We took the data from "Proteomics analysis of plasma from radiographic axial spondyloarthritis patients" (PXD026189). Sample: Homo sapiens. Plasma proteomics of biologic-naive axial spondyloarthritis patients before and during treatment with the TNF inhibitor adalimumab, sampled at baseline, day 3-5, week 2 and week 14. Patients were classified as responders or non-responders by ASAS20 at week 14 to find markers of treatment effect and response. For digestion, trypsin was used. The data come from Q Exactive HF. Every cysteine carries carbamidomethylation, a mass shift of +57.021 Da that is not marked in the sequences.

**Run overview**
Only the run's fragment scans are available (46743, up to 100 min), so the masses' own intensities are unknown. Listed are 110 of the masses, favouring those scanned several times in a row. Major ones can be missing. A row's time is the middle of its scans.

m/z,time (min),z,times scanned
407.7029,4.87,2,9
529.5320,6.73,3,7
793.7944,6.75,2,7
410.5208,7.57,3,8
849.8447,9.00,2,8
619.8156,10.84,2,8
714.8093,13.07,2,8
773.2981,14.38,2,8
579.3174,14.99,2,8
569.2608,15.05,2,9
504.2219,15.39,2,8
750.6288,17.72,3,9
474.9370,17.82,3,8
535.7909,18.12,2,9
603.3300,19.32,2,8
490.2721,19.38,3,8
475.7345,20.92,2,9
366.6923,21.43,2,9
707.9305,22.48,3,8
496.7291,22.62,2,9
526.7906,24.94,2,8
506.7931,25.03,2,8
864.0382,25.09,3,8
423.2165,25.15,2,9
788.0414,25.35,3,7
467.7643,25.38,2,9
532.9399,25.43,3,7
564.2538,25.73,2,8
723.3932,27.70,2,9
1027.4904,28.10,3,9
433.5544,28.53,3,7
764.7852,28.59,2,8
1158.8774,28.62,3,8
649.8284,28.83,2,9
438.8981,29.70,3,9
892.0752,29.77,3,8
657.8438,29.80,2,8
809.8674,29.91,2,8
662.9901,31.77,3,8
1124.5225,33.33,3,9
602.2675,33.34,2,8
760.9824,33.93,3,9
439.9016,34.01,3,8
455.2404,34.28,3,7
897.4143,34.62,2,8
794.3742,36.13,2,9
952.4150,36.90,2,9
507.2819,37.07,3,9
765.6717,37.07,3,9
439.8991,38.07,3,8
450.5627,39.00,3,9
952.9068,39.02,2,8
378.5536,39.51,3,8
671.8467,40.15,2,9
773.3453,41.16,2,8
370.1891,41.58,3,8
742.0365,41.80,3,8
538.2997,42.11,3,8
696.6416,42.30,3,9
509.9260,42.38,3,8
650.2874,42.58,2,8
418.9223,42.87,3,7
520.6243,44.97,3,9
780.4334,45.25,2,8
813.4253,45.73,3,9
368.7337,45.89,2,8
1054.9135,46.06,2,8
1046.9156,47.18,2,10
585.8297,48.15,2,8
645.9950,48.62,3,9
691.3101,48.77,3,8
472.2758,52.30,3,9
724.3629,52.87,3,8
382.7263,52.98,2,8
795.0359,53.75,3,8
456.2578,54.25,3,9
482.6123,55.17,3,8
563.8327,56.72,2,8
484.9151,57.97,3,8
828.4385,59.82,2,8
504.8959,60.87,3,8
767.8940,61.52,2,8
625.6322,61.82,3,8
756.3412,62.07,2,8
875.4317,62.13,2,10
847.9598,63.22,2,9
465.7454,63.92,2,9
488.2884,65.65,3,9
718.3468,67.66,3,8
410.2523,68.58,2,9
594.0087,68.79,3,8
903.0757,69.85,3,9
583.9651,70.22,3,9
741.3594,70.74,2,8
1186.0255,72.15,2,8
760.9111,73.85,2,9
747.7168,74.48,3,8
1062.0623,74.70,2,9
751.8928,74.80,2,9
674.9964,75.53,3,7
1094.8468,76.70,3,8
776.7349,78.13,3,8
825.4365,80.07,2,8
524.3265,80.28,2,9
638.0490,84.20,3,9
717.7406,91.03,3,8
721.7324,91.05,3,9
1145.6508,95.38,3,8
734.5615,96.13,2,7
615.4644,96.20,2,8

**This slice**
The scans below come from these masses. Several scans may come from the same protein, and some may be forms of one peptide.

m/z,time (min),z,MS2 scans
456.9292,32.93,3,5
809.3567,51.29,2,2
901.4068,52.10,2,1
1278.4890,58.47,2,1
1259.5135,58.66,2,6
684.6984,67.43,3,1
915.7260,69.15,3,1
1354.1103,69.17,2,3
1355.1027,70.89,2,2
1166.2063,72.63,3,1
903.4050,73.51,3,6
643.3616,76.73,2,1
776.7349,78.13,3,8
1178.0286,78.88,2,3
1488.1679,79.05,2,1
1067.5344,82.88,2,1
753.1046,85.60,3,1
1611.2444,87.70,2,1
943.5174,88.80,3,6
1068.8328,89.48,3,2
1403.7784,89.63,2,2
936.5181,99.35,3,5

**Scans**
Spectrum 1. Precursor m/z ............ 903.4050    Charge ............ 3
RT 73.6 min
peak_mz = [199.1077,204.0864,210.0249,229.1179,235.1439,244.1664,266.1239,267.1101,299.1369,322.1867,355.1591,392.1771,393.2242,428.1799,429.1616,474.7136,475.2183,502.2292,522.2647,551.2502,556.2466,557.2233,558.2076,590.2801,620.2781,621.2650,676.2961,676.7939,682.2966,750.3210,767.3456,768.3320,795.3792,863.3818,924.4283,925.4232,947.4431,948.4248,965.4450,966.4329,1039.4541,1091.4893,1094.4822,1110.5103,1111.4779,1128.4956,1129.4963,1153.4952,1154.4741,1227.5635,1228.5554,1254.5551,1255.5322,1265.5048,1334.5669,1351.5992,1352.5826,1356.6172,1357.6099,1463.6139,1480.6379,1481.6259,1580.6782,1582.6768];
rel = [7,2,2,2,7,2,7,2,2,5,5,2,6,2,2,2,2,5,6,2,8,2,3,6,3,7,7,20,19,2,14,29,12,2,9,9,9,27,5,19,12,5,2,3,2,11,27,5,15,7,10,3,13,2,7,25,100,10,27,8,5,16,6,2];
Identified fragments: 768.3320 -> b6 | 1129.4963 -> b9 | 948.4248 -> b8-H2O | 1357.6099 -> b11 | 1351.5992 -> y11 | 966.4329 -> b8 | 682.2966 -> y5 | 1039.4541 -> y8 | 795.3792 -> y6 | 1228.5554 -> b10 | 924.4283 -> y7 | 556.2466 -> b9-H2O++ | 1463.6139 -> y12-NH3 | 1334.5669 -> y11-NH3 | 199.1077 -> internal PT | 676.2961 -> y11++ | 621.2650 -> b5 | 266.1239 -> b2 | 393.2242 -> y3 | 590.2801 -> internal PTYVE | 522.2647 -> y4 | 322.1867 -> y2 | 1153.4952 -> y9 | 355.1591 -> internal QPQ(+0.98) | 1480.6379 -> y12 | 1254.5551 -> y10 | 428.1799 -> internal PTND | 863.3818 -> y14-NH3++ | 1111.4779 -> b9-H2O | 475.2183 -> internal EFPT | 750.3210 -> b6-H2O | 229.1179 -> internal VE | 557.2233 -> internal PTNDE | 474.7136 -> b8-H2O++
Suggested sequence: HQPQ(+0.98)EFPTYVEPTNDEICEAFR (0.40) / HQ(+0.98)PQEFPTYVEPTNDEICEAFR (0.30) / HQPQEFPTYVEPTN(+0.98)DEICEAFR (0.20)
The fragments leave the site open.
From: Vitamin D-binding protein (GC, P02774)

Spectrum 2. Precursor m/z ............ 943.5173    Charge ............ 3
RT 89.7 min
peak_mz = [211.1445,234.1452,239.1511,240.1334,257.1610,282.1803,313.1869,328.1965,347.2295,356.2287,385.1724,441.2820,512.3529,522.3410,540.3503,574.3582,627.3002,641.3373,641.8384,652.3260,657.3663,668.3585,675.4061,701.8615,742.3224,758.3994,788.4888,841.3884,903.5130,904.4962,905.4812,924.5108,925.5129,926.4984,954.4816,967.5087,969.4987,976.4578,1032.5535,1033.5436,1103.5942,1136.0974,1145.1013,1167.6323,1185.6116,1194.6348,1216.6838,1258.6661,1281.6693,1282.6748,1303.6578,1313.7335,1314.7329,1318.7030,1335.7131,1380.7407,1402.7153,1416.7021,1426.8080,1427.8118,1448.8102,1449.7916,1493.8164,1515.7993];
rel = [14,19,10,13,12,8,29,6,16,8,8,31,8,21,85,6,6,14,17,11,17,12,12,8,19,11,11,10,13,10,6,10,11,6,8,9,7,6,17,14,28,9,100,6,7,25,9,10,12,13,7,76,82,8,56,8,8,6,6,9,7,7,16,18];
Identified fragments: no assignments
Suggested sequence: unknown

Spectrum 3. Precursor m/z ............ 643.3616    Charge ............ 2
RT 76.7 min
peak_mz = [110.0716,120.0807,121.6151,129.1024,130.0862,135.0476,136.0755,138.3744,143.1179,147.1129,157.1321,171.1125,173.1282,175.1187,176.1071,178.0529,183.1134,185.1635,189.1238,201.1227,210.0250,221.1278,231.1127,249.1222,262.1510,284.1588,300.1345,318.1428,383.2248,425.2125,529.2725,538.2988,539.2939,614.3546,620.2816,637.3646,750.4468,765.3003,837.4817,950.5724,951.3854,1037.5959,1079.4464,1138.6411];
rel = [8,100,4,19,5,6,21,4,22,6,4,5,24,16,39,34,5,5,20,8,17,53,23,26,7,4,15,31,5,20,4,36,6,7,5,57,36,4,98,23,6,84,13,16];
Identified fragments: 120.0807 -> imm. F | 837.4817 -> y7 | 1037.5959 -> y9 | 637.3646 -> y5 | 221.1278 -> a2 | 750.4468 -> y6 | 538.2988 -> y4 | 318.1428 -> b3-H2O | 249.1222 -> b2 | 173.1282 -> internal SL-CO | 231.1127 -> b2-H2O | 950.5724 -> y8 | 136.0755 -> imm. Y | 425.2125 -> y3 | 1138.6411 -> y10 | 175.1187 -> y1 | 201.1227 -> internal SL | 262.1510 -> y2 | 183.1134 -> internal SL-H2O
Suggested sequence: FTSLSLVLYSR (0.99)
From: Vitamin D-binding protein (GC, P02774)

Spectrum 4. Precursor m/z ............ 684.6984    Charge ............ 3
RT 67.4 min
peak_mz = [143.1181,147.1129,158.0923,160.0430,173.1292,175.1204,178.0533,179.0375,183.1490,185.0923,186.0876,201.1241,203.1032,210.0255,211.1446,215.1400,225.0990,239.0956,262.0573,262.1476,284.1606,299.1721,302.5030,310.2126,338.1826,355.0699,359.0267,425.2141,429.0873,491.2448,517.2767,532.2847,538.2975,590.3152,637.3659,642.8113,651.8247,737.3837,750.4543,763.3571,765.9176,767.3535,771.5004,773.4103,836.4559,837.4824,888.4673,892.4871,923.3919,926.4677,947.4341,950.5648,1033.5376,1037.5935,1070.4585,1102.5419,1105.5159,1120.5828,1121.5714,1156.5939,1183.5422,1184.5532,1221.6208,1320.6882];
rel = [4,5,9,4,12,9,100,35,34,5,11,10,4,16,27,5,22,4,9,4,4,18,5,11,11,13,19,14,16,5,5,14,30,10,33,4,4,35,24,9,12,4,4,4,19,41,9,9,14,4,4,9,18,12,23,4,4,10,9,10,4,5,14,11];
Compared with scan 3, the neutral mass is about 766.36 Da heavier. Recurring here: that scan's y2, y3, y4, y5, y6, y7, y8 and y9.
Identified fragments: 837.4824 -> y7 | 637.3659 -> y5 | 538.2975 -> y4 | 750.4543 -> y6 | 225.0990 -> b2 | 425.2141 -> y3 | 1037.5935 -> y9 | 338.1826 -> b3 | 158.0923 -> y1-NH3 | 175.1204 -> y1 | 950.5648 -> y8 | 262.1476 -> y2 | 767.3535 -> b7 | 651.8247 -> b12++ | 642.8113 -> b12-H2O++
Suggested sequence: SHLGKEDFTSLSLVLYSR (0.99)
From: Vitamin D-binding protein (GC, P02774)

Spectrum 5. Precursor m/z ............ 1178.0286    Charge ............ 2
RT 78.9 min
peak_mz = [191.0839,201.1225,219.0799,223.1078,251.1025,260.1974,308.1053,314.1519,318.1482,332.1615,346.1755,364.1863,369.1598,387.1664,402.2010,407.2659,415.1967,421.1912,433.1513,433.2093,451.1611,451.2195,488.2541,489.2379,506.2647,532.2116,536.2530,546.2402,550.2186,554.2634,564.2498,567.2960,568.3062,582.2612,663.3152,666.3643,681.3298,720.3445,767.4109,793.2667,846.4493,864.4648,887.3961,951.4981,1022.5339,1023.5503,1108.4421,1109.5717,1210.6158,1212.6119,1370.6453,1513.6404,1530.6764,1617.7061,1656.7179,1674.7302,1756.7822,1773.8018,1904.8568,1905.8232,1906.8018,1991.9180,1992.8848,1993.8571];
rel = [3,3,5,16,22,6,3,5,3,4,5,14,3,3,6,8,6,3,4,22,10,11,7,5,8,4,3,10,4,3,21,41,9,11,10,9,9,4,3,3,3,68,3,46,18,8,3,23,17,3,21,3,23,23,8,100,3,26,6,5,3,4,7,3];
Identified fragments: 1674.7302 -> y15 | 864.4648 -> y7 | 951.4981 -> y8 | 567.2960 -> y4 | 1773.8018 -> y16 | 1530.6764 -> y13 | 1109.5717 -> y10 | 1617.7061 -> y14 | 251.1025 -> b2 | 433.2093 -> b4-H2O | 564.2498 -> b5-H2O | 1370.6453 -> y12 | 1022.5339 -> y9 | 1210.6158 -> y11 | 223.1078 -> a2 | 364.1863 -> b3 | 451.2195 -> b4 | 582.2612 -> b5 | 663.3152 -> b6-H2O | 666.3643 -> y5 | 681.3298 -> b6 | 1656.7179 -> y15-H2O | 407.2659 -> y3 | 260.1974 -> y2 | 314.1519 -> internal LSM-H2O | 346.1755 -> b3-H2O | 219.0799 -> internal SM | 720.3445 -> b7-H2O | 332.1615 -> internal LSM | 887.3961 -> y16++ | 308.1053 -> internal CF | 201.1225 -> internal LS | 421.1912 -> internal CFL | 318.1482 -> internal SMV | 554.2634 -> a5 | 1756.7822 -> y16-NH3 | 767.4109 -> y6 | 846.4493 -> y7-H2O | 1513.6404 -> y13-NH3 | 191.0839 -> internal SM-CO
Suggested sequence: SYLSMVGSCCTSASPTVCFLK (0.99)
From: Vitamin D-binding protein (GC, P02774)

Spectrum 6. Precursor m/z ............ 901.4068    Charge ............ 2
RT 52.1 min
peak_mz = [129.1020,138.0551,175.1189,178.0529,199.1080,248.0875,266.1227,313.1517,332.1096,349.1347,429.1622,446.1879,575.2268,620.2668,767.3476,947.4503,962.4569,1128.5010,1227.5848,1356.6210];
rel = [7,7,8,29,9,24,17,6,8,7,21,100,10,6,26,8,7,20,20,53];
Identified fragments: 446.1879 -> y4 | 1356.6210 -> b11 | 767.3476 -> b6 | 248.0875 -> y2 | 429.1622 -> y4-NH3 | 1227.5848 -> b10 | 1128.5010 -> b9 | 266.1227 -> b2 | 575.2268 -> y5 | 199.1080 -> internal PT | 947.4503 -> b8-H2O | 332.1096 -> y3-NH3 | 349.1347 -> y3 | 620.2668 -> b5 | 313.1517 -> internal PTN
Suggested sequence: HQPQEFPTYVEPTND (0.99)
From: Vitamin D-binding protein (GC, P02774)

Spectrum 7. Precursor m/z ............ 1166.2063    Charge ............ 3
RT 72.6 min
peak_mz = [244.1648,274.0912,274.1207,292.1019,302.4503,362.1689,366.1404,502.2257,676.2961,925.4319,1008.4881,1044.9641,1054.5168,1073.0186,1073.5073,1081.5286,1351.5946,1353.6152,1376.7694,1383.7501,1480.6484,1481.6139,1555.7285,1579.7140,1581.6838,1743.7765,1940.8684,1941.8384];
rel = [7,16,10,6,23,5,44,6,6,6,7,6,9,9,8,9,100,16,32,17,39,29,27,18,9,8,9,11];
Identified fragments: 1351.5946 -> y11 | 1480.6484 -> y12 | 1555.7285 -> b13 | 1579.7140 -> y13 | 274.1207 -> b2 | 1073.0186 -> b18++ | 1940.8684 -> y16 | 1054.5168 -> b9 | 1008.4881 -> b17++ | 502.2257 -> internal PQEF | 676.2961 -> y11++ | 362.1689 -> internal PTY
Suggested sequence: LCMAALKHQ(+0.98)PQEFPTYVEPTNDEICEAFR isolated at M+1 (0.60)
From: Vitamin D-binding protein (GC, P02774), if the peptide is right

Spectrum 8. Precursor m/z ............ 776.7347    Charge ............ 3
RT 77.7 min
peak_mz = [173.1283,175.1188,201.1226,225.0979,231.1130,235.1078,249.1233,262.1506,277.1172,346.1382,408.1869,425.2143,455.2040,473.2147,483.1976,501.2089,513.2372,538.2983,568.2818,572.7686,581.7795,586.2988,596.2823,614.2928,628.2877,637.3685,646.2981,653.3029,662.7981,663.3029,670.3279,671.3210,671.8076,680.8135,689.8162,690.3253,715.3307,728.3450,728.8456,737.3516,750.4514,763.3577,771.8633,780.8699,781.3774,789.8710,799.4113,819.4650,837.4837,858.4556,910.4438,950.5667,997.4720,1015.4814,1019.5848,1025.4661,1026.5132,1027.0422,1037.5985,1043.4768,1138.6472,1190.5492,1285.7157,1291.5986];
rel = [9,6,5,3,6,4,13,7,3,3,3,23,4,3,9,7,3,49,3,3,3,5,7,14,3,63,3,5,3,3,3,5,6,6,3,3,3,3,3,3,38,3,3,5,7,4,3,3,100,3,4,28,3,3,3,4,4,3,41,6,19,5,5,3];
Compared with scan 4, the neutral mass is about 276.11 Da heavier. Recurring here: that scan's y2, y3, y4, y5, y6, y7, y8 and y9. Shifted by that mass, divided by the ion's charge: scan 4's b2 to 501.2089 (b4 here), b3 to 614.2928 (b5 here), b7 to 1043.4768 (b9 here), b12++ to 789.8710 (b14++ here).
Identified fragments: 837.4837 -> y7 | 637.3685 -> y5 | 538.2983 -> y4 | 1037.5985 -> y9 | 750.4514 -> y6 | 950.5667 -> y8 | 425.2143 -> y3 | 1138.6472 -> y10 | 614.2928 -> b5 | 249.1233 -> a2 | 173.1283 -> internal SL-CO | 483.1976 -> b4-H2O | 596.2823 -> b5-H2O | 781.3774 -> b14-H2O++ M+1 | 501.2089 -> b4 | 262.1506 -> y2 | 680.8135 -> b12-H2O++ | 1043.4768 -> b9 | 175.1188 -> y1 | 780.8699 -> b14-H2O++ | 1190.5492 -> b10 | 201.1226 -> internal SL | 586.2988 -> a5 | 653.3029 -> b6-H2O | 1285.7157 -> y11 | 671.3210 -> b6 | 235.1078 -> internal FS | 910.4438 -> b8-H2O | 1025.4661 -> b9-H2O | 789.8710 -> b14++ | 277.1172 -> b2 | 346.1382 -> b3-H2O | 513.2372 -> b9-H2O++ | 1019.5848 -> y9-H2O | 1291.5986 -> b11 | 689.8162 -> b12++ | 819.4650 -> y7-H2O | 1015.4814 -> a9 | 408.1869 -> y3-NH3 | 799.4113 -> b7 | 473.2147 -> a4 | 225.0979 -> internal SH | 646.2981 -> b11++ | 737.3516 -> b13-H2O++
Suggested sequence: EFSHLGKEDFTSLSLVLYSR (0.99)
From: Vitamin D-binding protein (GC, P02774)

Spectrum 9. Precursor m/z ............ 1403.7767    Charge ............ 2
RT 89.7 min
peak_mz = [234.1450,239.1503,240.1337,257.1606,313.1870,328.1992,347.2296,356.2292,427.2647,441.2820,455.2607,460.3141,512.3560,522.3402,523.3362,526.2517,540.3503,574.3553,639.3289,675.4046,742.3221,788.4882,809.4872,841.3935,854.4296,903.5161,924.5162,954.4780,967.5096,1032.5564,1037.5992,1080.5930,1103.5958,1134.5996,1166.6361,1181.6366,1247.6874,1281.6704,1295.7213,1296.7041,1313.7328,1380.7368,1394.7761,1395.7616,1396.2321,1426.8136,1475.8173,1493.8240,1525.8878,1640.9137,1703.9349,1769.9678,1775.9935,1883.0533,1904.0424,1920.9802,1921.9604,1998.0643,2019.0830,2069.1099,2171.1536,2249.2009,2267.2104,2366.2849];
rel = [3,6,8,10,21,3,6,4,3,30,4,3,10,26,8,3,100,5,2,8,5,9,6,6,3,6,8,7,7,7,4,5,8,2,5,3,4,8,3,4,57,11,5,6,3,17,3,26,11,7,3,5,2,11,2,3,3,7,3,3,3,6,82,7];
Identified fragments: 540.3503 -> b5 | 2267.2104 -> y21 | 1313.7328 -> y12 | 441.2820 -> b4 | 522.3402 -> b5-H2O | 1493.8240 -> b14 | 313.1870 -> b3 | 1426.8136 -> y13 | 1525.8878 -> y14 | 1380.7368 -> b13 | 1883.0533 -> y17 | 257.1606 -> internal QK | 512.3560 -> a5 | 788.4882 -> y7 | 924.5162 -> b9 | 675.4046 -> y6 | 1281.6704 -> b12 | 1103.5958 -> y10 | 1998.0643 -> y18 | 1032.5564 -> y9 | 2366.2849 -> y22 | 1640.9137 -> y15 | 809.4872 -> b8 | 347.2296 -> y3 | 903.5161 -> y8 | 2249.2009 -> y21-H2O | 1166.6361 -> b11 | 574.3553 -> y5 | 1769.9678 -> y16 | 1394.7761 -> p-H2O++ | 356.2292 -> internal QKV | 1296.7041 -> y12-NH3 | 1247.6874 -> y23++ | 1037.5992 -> b10 | 1295.7213 -> y12-H2O | 460.3141 -> y4 | 2019.0830 -> b19 | 2069.1099 -> y19 | 427.2647 -> internal AQKV | 328.1992 -> internal AQK | 234.1450 -> y2 | 526.2517 -> internal PLAED | 1475.8173 -> b14-H2O | 1904.0424 -> b18
Suggested sequence: LAQKVPTADLEDVLPLAEDITNILSK (0.99)
From: Vitamin D-binding protein (GC, P02774)

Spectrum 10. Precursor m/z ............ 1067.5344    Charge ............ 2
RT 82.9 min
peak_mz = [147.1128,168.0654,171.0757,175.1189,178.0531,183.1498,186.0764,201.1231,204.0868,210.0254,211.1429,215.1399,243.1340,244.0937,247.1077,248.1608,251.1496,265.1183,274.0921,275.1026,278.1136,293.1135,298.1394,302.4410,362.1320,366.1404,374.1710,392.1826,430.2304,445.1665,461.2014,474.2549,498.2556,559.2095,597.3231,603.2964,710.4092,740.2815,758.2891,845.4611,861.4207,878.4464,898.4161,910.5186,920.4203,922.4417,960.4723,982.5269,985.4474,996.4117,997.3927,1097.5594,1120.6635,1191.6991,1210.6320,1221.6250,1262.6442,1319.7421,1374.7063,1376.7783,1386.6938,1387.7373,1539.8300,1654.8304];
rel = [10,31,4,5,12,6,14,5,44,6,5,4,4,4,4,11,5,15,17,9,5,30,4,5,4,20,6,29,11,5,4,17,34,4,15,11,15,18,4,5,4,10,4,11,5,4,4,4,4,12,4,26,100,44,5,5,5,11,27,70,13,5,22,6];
Identified fragments: 1120.6635 -> y10 | 1376.7783 -> y13 | 1191.6991 -> y11 | 498.2556 -> y4 | 293.1135 -> b2 | 1539.8300 -> y14 | 740.2815 -> b6-H2O | 710.4092 -> y6 | 597.3231 -> y5 | 265.1183 -> a2 | 996.4117 -> b9-H2O | 910.5186 -> y8 | 248.1608 -> y2 | 147.1128 -> y1 | 275.1026 -> b2-H2O | 183.1498 -> internal PL-CO | 278.1136 -> internal NY | 201.1231 -> internal LS | 211.1429 -> internal PL | 362.1320 -> b3-H2O | 997.3927 -> b9-NH3
Suggested sequence: EYSTNYGQAPLSLLVSYTK (0.99)
From: Vitamin D-binding protein (GC, P02774)

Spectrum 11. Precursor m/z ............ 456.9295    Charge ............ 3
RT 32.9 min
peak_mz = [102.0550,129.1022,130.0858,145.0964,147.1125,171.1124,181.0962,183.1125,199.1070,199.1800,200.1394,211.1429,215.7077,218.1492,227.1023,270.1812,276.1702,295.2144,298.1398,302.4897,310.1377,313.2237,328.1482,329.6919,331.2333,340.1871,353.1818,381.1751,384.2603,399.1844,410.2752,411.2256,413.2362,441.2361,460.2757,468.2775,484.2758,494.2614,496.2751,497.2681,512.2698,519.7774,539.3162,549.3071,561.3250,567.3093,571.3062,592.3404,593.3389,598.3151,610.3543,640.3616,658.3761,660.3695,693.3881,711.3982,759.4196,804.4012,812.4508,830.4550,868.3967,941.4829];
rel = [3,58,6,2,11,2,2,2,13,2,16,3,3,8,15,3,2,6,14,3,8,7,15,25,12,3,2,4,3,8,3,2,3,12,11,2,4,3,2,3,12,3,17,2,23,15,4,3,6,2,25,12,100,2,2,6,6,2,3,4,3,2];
Identified fragments: no assignments
Suggested sequence: unknown

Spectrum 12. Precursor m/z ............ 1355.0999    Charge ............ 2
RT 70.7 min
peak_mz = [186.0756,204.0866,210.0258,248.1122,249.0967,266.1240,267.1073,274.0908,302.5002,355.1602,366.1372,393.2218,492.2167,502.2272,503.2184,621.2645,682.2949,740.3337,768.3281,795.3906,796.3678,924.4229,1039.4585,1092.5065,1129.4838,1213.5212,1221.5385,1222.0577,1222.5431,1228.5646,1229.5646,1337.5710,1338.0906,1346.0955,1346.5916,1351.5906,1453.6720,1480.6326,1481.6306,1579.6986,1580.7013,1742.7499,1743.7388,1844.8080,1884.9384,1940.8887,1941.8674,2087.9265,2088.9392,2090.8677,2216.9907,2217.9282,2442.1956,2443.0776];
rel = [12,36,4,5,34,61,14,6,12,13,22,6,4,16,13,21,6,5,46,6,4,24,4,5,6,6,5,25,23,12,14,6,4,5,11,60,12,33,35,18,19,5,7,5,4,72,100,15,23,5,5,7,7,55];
Identified fragments: 1940.8887 -> y16 | 1351.5906 -> y11 | 768.3281 -> b6 | 1481.6306 -> y12 M+1 | 249.0967 -> b2-H2O | 1480.6326 -> y12 | 924.4229 -> y7 | 2088.9392 -> y17 M+1 | 621.2645 -> b5 | 1580.7013 -> y13 M+1 | 1579.6986 -> y13 | 502.2272 -> internal PQEF | 2087.9265 -> y17 | 1229.5646 -> b10 M+1 | 267.1073 -> b2 | 355.1602 -> internal Q(+0.98)PQ | 1228.5646 -> b10 | 1346.5916 -> p-NH3++ M+1 | 1743.7388 -> y14 M+1 | 795.3906 -> y6 | 393.2218 -> y3 | 1129.4838 -> b9 | 682.2949 -> y5 | 1346.0955 -> p-NH3++ | 1221.5385 -> y20++ | 740.3337 -> a6 | 2216.9907 -> y18 | 1742.7499 -> y14 | 492.2167 -> b4 | 1039.4585 -> y8
Suggested sequence: HQ(+0.98)PQEFPTYVEPTNDEICEAFR isolated at M+1 (0.85)
From: Vitamin D-binding protein (GC, P02774)

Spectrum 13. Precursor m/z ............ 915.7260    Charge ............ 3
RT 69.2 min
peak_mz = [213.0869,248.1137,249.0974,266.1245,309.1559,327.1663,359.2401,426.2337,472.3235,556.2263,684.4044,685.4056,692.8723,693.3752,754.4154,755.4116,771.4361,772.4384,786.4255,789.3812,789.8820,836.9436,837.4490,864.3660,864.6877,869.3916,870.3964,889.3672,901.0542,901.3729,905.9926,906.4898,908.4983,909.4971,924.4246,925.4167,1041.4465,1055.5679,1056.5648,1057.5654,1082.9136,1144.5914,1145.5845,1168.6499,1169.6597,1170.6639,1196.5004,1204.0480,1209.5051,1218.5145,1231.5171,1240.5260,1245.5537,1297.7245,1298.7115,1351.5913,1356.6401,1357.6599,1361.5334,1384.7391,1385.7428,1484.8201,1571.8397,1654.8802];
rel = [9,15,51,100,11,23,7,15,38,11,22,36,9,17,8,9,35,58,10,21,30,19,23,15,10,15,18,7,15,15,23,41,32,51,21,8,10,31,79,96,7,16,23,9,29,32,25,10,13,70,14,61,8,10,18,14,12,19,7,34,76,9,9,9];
Identified fragments: no assignments
Suggested sequence: no confident match

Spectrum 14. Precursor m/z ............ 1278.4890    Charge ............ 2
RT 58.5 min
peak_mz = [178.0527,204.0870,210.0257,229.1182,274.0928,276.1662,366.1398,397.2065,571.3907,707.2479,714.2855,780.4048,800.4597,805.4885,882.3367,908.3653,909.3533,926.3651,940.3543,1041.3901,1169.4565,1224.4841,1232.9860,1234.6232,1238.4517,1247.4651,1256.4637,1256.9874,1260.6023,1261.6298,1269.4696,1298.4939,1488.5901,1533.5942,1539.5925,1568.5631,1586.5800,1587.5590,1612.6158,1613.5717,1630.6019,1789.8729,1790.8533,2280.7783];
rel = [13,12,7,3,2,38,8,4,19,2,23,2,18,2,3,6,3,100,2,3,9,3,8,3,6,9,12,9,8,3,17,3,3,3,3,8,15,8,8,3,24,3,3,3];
Identified fragments: 926.3651 -> y7 | 276.1662 -> y2 | 1630.6019 -> b15 | 714.2855 -> y5 | 1269.4696 -> p-H2O++ | 1169.4565 -> y10 | 366.1398 -> b3 | 1298.4939 -> y11 | 1041.3901 -> y8
Suggested sequence: EVVSLTEACCAEGADPDCYDTR plus a potassium ion in place of a proton (+37.956 Da), site not determined (0.40)
From: Vitamin D-binding protein (GC, P02774), if the peptide is right

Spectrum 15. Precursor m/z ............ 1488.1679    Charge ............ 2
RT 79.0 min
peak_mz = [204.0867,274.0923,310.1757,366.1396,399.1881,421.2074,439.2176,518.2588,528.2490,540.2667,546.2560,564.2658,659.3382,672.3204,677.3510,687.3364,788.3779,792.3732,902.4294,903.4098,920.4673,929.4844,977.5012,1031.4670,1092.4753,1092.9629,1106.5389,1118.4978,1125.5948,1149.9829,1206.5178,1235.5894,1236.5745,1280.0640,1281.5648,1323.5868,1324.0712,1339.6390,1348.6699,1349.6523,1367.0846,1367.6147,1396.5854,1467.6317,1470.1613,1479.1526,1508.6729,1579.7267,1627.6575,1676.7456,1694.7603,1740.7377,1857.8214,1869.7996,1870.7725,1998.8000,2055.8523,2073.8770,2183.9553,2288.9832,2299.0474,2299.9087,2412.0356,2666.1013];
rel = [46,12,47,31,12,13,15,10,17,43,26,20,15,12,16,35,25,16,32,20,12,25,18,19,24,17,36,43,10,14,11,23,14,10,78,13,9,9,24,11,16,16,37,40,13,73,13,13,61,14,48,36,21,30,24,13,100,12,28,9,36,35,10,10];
Identified fragments: 2055.8523 -> y17 | 1281.5648 -> y10 | 1479.1526 -> p-H2O++ | 1627.6575 -> y13 | 1694.7603 -> b15 | 310.1757 -> y2 | 1118.4978 -> y9 | 540.2667 -> y4 | 1467.6317 -> y12 | 1396.5854 -> y11 | 1106.5389 -> b10 | 1740.7377 -> y14 | 687.3364 -> y5 | 902.4294 -> y7 | 1869.7996 -> y15 | 2183.9553 -> y18 | 546.2560 -> b5-H2O | 788.3779 -> y6 | 1348.6699 -> b12 | 1092.4753 -> y18++ | 1235.5894 -> b11 | 1857.8214 -> b16 | 564.2658 -> b5 | 1031.4670 -> y8 | 977.5012 -> b9 | 1367.0846 -> y23++ | 677.3510 -> b6 | 792.3732 -> b7 | 659.3382 -> b6-H2O | 439.2176 -> y3 | 1676.7456 -> b15-H2O | 1149.9829 -> y19++ | 1508.6729 -> b13 | 1998.8000 -> y16 | 1323.5868 -> y22++ | 1579.7267 -> b14 | 421.2074 -> y3-H2O | 399.1881 -> b4-H2O | 2073.8770 -> b18 | 920.4673 -> b8 | 1206.5178 -> y20++ | 2666.1013 -> b23 | 1280.0640 -> y21++ | 2412.0356 -> y20 | 2288.9832 -> b20
Suggested sequence: ELSSFIDKGQ(+0.98)ELCADYSENTFTEYK (0.98)
From: Vitamin D-binding protein (GC, P02774)

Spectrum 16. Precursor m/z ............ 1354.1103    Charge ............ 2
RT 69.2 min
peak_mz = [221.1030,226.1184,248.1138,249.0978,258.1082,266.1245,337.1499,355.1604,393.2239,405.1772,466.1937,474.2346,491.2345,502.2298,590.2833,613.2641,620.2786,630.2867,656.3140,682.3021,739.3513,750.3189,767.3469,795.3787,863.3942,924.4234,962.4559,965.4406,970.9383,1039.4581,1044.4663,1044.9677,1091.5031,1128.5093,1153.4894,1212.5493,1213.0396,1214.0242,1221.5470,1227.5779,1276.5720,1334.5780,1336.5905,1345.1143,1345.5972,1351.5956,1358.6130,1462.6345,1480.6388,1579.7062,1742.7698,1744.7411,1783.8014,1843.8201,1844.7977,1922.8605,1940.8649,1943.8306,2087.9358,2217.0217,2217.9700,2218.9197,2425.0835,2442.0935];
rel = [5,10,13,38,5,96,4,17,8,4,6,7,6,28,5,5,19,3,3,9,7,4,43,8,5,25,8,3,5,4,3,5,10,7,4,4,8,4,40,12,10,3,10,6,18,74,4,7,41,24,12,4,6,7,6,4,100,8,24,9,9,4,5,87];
Compared with scan 6, the neutral mass is about 905.41 Da heavier. Recurring here: that scan's b2, b5, b6, b9 and b10. Moved by the same mass: that scan's y2 to 1153.4894 (y9 here), y4 to 1351.5956 (y11 here), y5 to 1480.6388 (y12 here).
Identified fragments: 1940.8649 -> y16 | 266.1245 -> b2 | 2442.0935 -> y20 | 1351.5956 -> y11 | 767.3469 -> b6 | 1480.6388 -> y12 | 1221.5470 -> y20++ | 249.0978 -> b2-NH3 | 502.2298 -> internal PQEF | 924.4234 -> y7 | 2087.9358 -> y17 | 1579.7062 -> y13 | 620.2786 -> b5 | 1345.5972 -> p-NH3++ | 355.1604 -> internal PQE | 248.1138 -> b2-H2O | 1742.7698 -> y14 | 1227.5779 -> b10 | 226.1184 -> internal QP | 1276.5720 -> y21-H2O++ | 682.3021 -> y5 | 393.2239 -> y3 | 1213.0396 -> y20-NH3++ | 795.3787 -> y6 | 739.3513 -> a6 | 1843.8201 -> y15 | 1462.6345 -> y12-H2O | 1128.5093 -> b9 | 491.2345 -> b4 | 1783.8014 -> b15 | 1345.1143 -> p-H2O++ | 1044.9677 -> y17++ M+1 | 2425.0835 -> y20-NH3 | 258.1082 -> internal QE | 590.2833 -> internal PTYVE | 970.9383 -> y16++ | 1212.5493 -> y20-H2O++ | 1039.4581 -> y8 | 1922.8605 -> y16-H2O | 337.1499 -> internal PQE-H2O | 1153.4894 -> y9 | 750.3189 -> b6-NH3 | 405.1772 -> internal QEF | 1044.4663 -> y17++ | 965.4406 -> b8 | 1334.5780 -> y11-NH3
Suggested sequence: HQPQEFPTYVEPTNDEICEAFR (0.99)
From: Vitamin D-binding protein (GC, P02774)

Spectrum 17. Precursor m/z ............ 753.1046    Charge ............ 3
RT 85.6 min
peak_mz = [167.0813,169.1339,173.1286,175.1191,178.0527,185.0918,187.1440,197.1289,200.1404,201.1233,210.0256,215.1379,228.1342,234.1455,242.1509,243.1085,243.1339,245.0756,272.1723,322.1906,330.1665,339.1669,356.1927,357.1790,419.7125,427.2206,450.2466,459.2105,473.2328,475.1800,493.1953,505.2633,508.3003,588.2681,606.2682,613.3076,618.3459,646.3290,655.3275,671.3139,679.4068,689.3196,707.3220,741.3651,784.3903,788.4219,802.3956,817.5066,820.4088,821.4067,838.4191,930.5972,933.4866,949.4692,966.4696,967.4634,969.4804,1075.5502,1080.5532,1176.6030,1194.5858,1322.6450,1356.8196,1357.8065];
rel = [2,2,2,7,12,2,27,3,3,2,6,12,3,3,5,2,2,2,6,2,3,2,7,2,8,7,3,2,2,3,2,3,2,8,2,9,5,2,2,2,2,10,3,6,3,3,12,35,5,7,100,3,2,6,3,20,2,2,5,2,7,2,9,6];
Identified fragments: no assignments
Suggested sequence: not identified

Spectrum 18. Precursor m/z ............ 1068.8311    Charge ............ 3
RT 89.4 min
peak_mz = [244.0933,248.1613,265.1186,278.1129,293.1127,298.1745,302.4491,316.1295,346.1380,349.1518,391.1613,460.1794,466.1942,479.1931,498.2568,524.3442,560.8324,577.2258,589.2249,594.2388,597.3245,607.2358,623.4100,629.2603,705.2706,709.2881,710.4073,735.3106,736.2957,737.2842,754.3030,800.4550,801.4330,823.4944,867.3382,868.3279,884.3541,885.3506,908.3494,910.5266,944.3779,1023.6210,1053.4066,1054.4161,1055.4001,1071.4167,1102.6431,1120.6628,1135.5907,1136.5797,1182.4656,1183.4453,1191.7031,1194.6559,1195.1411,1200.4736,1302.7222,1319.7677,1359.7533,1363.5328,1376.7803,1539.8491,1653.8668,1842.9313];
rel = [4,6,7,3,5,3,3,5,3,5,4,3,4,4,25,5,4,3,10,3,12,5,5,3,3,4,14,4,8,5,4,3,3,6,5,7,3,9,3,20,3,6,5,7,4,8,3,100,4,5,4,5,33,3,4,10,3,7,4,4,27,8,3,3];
Relative to scan 10, the neutral mass is about 1070.42 Da heavier. Shared peaks include scan 10's y4, y5, y6, y8, y10, y11, y13 and y14.
Identified fragments: 1120.6628 -> y10 | 1191.7031 -> y11 | 1376.7803 -> y13 | 498.2568 -> y4 | 910.5266 -> y8 | 710.4073 -> y6 | 597.3245 -> y5 | 589.2249 -> b5-H2O | 1200.4736 -> b9 | 885.3506 -> b7 | 1539.8491 -> y14 | 736.2957 -> b6-H2O | 1071.4167 -> b8 | 868.3279 -> b7-NH3 | 1319.7677 -> y12 | 265.1186 -> a2 | 1054.4161 -> b8-NH3 | 1023.6210 -> y9 | 248.1613 -> y2 | 823.4944 -> y7 | 1183.4453 -> b9-NH3 | 607.2358 -> b5 | 623.4100 -> internal PLSLLV | 1053.4066 -> b8-H2O | 349.1518 -> internal YAN | 867.3382 -> b7-H2O | 293.1127 -> b2 | 737.2842 -> b6-NH3 | 316.1295 -> internal WE | 524.3442 -> internal PLSLL | 754.3030 -> b6 | 560.8324 -> y10++ | 391.1613 -> internal NQ(+0.98)F | 466.1942 -> internal YSTN | 244.0933 -> internal NQ(+0.98) | 1363.5328 -> b10 | 479.1931 -> internal WEY | 1359.7533 -> y13-NH3 | 1182.4656 -> b9-H2O | 1102.6431 -> y10-H2O | 1302.7222 -> y12-NH3 | 298.1745 -> internal PLS | 1653.8668 -> y15 | 594.2388 -> internal Q(+0.98)FMW | 460.1794 -> b4-H2O | 346.1380 -> b3-H2O | 278.1129 -> internal NY
Suggested sequence: EYANQ(+0.98)FMWEYSTNYGQAPLSLLVSYTK (0.85) / EYAN(+0.98)QFMWEYSTNYGQAPLSLLVSYTK (0.10)
The fragments leave the site open.
From: Vitamin D-binding protein (GC, P02774)

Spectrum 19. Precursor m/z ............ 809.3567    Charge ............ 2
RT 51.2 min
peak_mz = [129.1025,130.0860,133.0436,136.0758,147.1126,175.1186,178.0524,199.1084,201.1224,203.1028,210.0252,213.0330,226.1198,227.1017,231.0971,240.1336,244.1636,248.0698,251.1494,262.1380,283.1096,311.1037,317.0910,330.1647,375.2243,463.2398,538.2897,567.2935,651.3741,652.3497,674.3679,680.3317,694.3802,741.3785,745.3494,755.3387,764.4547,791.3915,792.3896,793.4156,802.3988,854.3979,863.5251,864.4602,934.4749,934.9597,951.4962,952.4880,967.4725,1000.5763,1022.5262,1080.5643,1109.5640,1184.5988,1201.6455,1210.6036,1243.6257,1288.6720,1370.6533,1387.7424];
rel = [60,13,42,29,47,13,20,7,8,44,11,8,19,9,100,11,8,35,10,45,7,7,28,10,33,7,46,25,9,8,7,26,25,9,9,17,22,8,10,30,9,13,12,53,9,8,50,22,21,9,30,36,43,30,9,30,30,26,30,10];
Compared with scan 5, this peptide measures about 737.34 Da lighter. Recurring here: that scan's y4, y7, y8, y9, y10, y11 and y12.
Identified fragments: 129.1025 -> y1-H2O | 864.4602 -> y7 | 951.4962 -> y8 | 147.1126 -> y1 | 1109.5640 -> y10 | 133.0436 -> imm. C(cam) | 248.0698 -> b2 | 1022.5262 -> y9 | 1210.6036 -> y11 | 1370.6533 -> y12 | 567.2935 -> y4 | 130.0860 -> y1-NH3 | 934.4749 -> y8-NH3
Suggested sequence: SCCTSASPTVCFLK (0.99)
From: Vitamin D-binding protein (GC, P02774)

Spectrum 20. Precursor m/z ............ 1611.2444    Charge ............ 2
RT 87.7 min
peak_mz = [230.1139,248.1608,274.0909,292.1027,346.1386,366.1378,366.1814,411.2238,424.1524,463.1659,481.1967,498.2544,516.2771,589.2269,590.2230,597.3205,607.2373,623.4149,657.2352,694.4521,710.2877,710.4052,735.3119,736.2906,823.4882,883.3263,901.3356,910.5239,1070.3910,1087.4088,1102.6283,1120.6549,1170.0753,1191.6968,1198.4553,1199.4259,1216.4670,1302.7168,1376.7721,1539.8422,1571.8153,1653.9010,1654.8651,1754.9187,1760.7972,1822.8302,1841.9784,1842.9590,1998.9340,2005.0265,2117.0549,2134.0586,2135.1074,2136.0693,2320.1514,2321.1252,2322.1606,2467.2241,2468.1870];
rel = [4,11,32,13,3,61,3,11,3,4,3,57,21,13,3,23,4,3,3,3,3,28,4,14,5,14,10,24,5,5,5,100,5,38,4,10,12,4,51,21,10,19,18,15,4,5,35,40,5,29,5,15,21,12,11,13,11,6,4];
Identified fragments: 1120.6549 -> y10 | 498.2544 -> y4 | 1376.7721 -> y13 | 1191.6968 -> y11 | 1841.9784 -> y17 | 2005.0265 -> y18 | 710.4052 -> y6 | 910.5239 -> y8 | 597.3205 -> y5 | 1539.8422 -> y14 | 1653.9010 -> y15 | 1754.9187 -> y16 | 2134.0586 -> y19 | 736.2906 -> b6-H2O | 883.3263 -> b7-H2O | 589.2269 -> b5-H2O | 1216.4670 -> b9 | 411.2238 -> y3 | 248.1608 -> y2 | 2320.1514 -> y20 | 901.3356 -> b7 | 1199.4259 -> b9-NH3 | 2467.2241 -> y21 | 823.4882 -> y7 | 1087.4088 -> b8 | 2117.0549 -> y19-NH3 | 1070.3910 -> b8-NH3 | 607.2373 -> b5 | 1302.7168 -> y12-NH3 | 463.1659 -> internal M(+15.99)WE | 1198.4553 -> b9-H2O | 623.4149 -> internal PLSLLV | 346.1386 -> b3-H2O
Suggested sequence: EYAN(+0.98)QFM(+15.99)WEYSTNYGQAPLSLLVSYTK isolated at M+1 (0.70) / EYANQ(+0.98)FM(+15.99)WEYSTNYGQAPLSLLVSYTK isolated at M+1 (0.20)
From: Vitamin D-binding protein (GC, P02774)

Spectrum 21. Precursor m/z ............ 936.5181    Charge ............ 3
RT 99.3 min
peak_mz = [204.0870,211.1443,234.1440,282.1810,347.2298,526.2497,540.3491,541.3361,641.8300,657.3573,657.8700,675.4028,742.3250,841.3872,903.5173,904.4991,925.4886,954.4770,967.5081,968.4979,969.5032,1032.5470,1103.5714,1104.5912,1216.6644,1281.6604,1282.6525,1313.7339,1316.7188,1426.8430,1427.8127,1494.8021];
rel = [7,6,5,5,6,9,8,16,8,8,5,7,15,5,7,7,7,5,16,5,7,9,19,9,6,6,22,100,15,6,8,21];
Against scan 9, this peptide measures about 0.99 Da heavier. Shared peaks include scan 9's y2, y3, y6, y8, y9, y12 and y13. Moved by the same mass: that scan's b5 to 541.3361, b9 to 925.4886, b12 to 1282.6525, b14 to 1494.8021.
Identified fragments: 1313.7339 -> y12 | 1282.6525 -> b12 | 1494.8021 -> b14 | 541.3361 -> b5 | 526.2497 -> internal PLAED | 1032.5470 -> y9 | 657.3573 -> y12++ | 641.8300 -> b12++ | 925.4886 -> b9 | 675.4028 -> y6 | 903.5173 -> y8 | 211.1443 -> internal LP | 1426.8430 -> y13 | 347.2298 -> y3 | 1216.6644 -> y11 | 234.1440 -> y2 | 282.1810 -> internal PLA
Suggested sequence: LAQ(+0.98)KVPTADLEDVLPLAEDITNILSK (0.80)
From: Vitamin D-binding protein (GC, P02774), if the peptide is right

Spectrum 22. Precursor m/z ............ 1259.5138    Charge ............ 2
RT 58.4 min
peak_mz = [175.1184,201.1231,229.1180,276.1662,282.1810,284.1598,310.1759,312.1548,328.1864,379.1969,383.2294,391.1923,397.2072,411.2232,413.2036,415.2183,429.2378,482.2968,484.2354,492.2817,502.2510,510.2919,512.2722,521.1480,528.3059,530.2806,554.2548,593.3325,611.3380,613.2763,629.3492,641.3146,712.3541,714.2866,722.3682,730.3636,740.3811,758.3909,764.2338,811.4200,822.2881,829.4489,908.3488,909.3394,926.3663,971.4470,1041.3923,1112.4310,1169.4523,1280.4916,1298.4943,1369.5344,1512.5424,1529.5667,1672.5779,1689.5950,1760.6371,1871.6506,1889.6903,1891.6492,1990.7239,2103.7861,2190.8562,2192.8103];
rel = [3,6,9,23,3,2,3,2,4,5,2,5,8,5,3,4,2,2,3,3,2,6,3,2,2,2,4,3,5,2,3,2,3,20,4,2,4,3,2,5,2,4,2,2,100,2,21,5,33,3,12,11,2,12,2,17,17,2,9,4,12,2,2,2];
Identified fragments: 926.3663 -> y7 | 1169.4523 -> y10 | 276.1662 -> y2 | 1041.3923 -> y8 | 714.2866 -> y5 | 1760.6371 -> y15 | 1689.5950 -> y14 | 1990.7239 -> y17 | 1298.4943 -> y11 | 1529.5667 -> y13 | 1369.5344 -> y12 | 1889.6903 -> y16 | 229.1180 -> b2 | 397.2072 -> b4-H2O | 510.2919 -> b5-H2O | 201.1231 -> a2 | 811.4200 -> b8-H2O | 1112.4310 -> y9 | 391.1923 -> y3 | 611.3380 -> b6-H2O | 740.3811 -> b7-H2O | 328.1864 -> b3 | 415.2183 -> b4 | 554.2548 -> y4 | 629.3492 -> b6 | 175.1184 -> y1 | 1280.4916 -> y11-H2O | 310.1759 -> b3-H2O | 758.3909 -> b7 | 2190.8562 -> y19 | 1672.5779 -> y14-NH3 | 528.3059 -> b5 | 909.3394 -> y7-NH3 | 2103.7861 -> y18 | 1871.6506 -> y16-H2O | 971.4470 -> b9-H2O | 521.1480 -> internal EACC | 908.3488 -> y7-H2O | 1512.5424 -> y13-NH3
Suggested sequence: EVVSLTEACCAEGADPDCYDTR (0.99)
From: Vitamin D-binding protein (GC, P02774)

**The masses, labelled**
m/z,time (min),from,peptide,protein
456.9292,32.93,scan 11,unassigned,-
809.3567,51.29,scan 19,SCCTSASPTVCFLK,GC
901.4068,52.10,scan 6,HQPQEFPTYVEPTND,GC
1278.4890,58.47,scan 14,EVVSLTEACCAEGADPDCYDTR with a potassium ion in place of a proton (+37.956 Da) (unlocalised) (only a guess),"GC, if the peptide is right"
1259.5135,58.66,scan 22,EVVSLTEACCAEGADPDCYDTR,GC
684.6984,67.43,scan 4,SHLGKEDFTSLSLVLYSR,GC
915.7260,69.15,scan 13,unassigned,-
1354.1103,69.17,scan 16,HQPQEFPTYVEPTNDEICEAFR,GC
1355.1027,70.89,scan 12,HQ(+0.98)PQEFPTYVEPTNDEICEAFR isolated at M+1,GC
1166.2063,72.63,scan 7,LCMAALKHQ(+0.98)PQEFPTYVEPTNDEICEAFR isolated at M+1 (uncertain),"GC, if the peptide is right"
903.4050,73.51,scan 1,HQPQ(+0.98)EFPTYVEPTNDEICEAFR (site uncertain),GC
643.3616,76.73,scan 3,FTSLSLVLYSR,GC
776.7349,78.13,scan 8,EFSHLGKEDFTSLSLVLYSR,GC
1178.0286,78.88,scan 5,SYLSMVGSCCTSASPTVCFLK,GC
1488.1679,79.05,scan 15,ELSSFIDKGQ(+0.98)ELCADYSENTFTEYK,GC
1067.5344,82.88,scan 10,EYSTNYGQAPLSLLVSYTK,GC
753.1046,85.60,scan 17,unassigned,-
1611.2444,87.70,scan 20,EYAN(+0.98)QFM(+15.99)WEYSTNYGQAPLSLLVSYTK isolated at M+1 (uncertain),GC
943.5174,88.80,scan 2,unassigned,-
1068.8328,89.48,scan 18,EYANQ(+0.98)FMWEYSTNYGQAPLSLLVSYTK (site uncertain),GC
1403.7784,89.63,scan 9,LAQKVPTADLEDVLPLAEDITNILSK,GC
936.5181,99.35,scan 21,LAQ(+0.98)KVPTADLEDVLPLAEDITNILSK (uncertain),"GC, if the peptide is right"

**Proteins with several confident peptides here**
- Scans 1, 3, 4, 5, 6, 8, 9, 10, 12, 15, 16, 18, 19, 20 and 22: 12 peptides of Vitamin D-binding protein (GC, P02774). These scans cover residues 31-50, 66-87, 128-149, 154-201, 239-264 and 395-419 of its 474 residues. Scans 7, 14 and 21 may belong here too.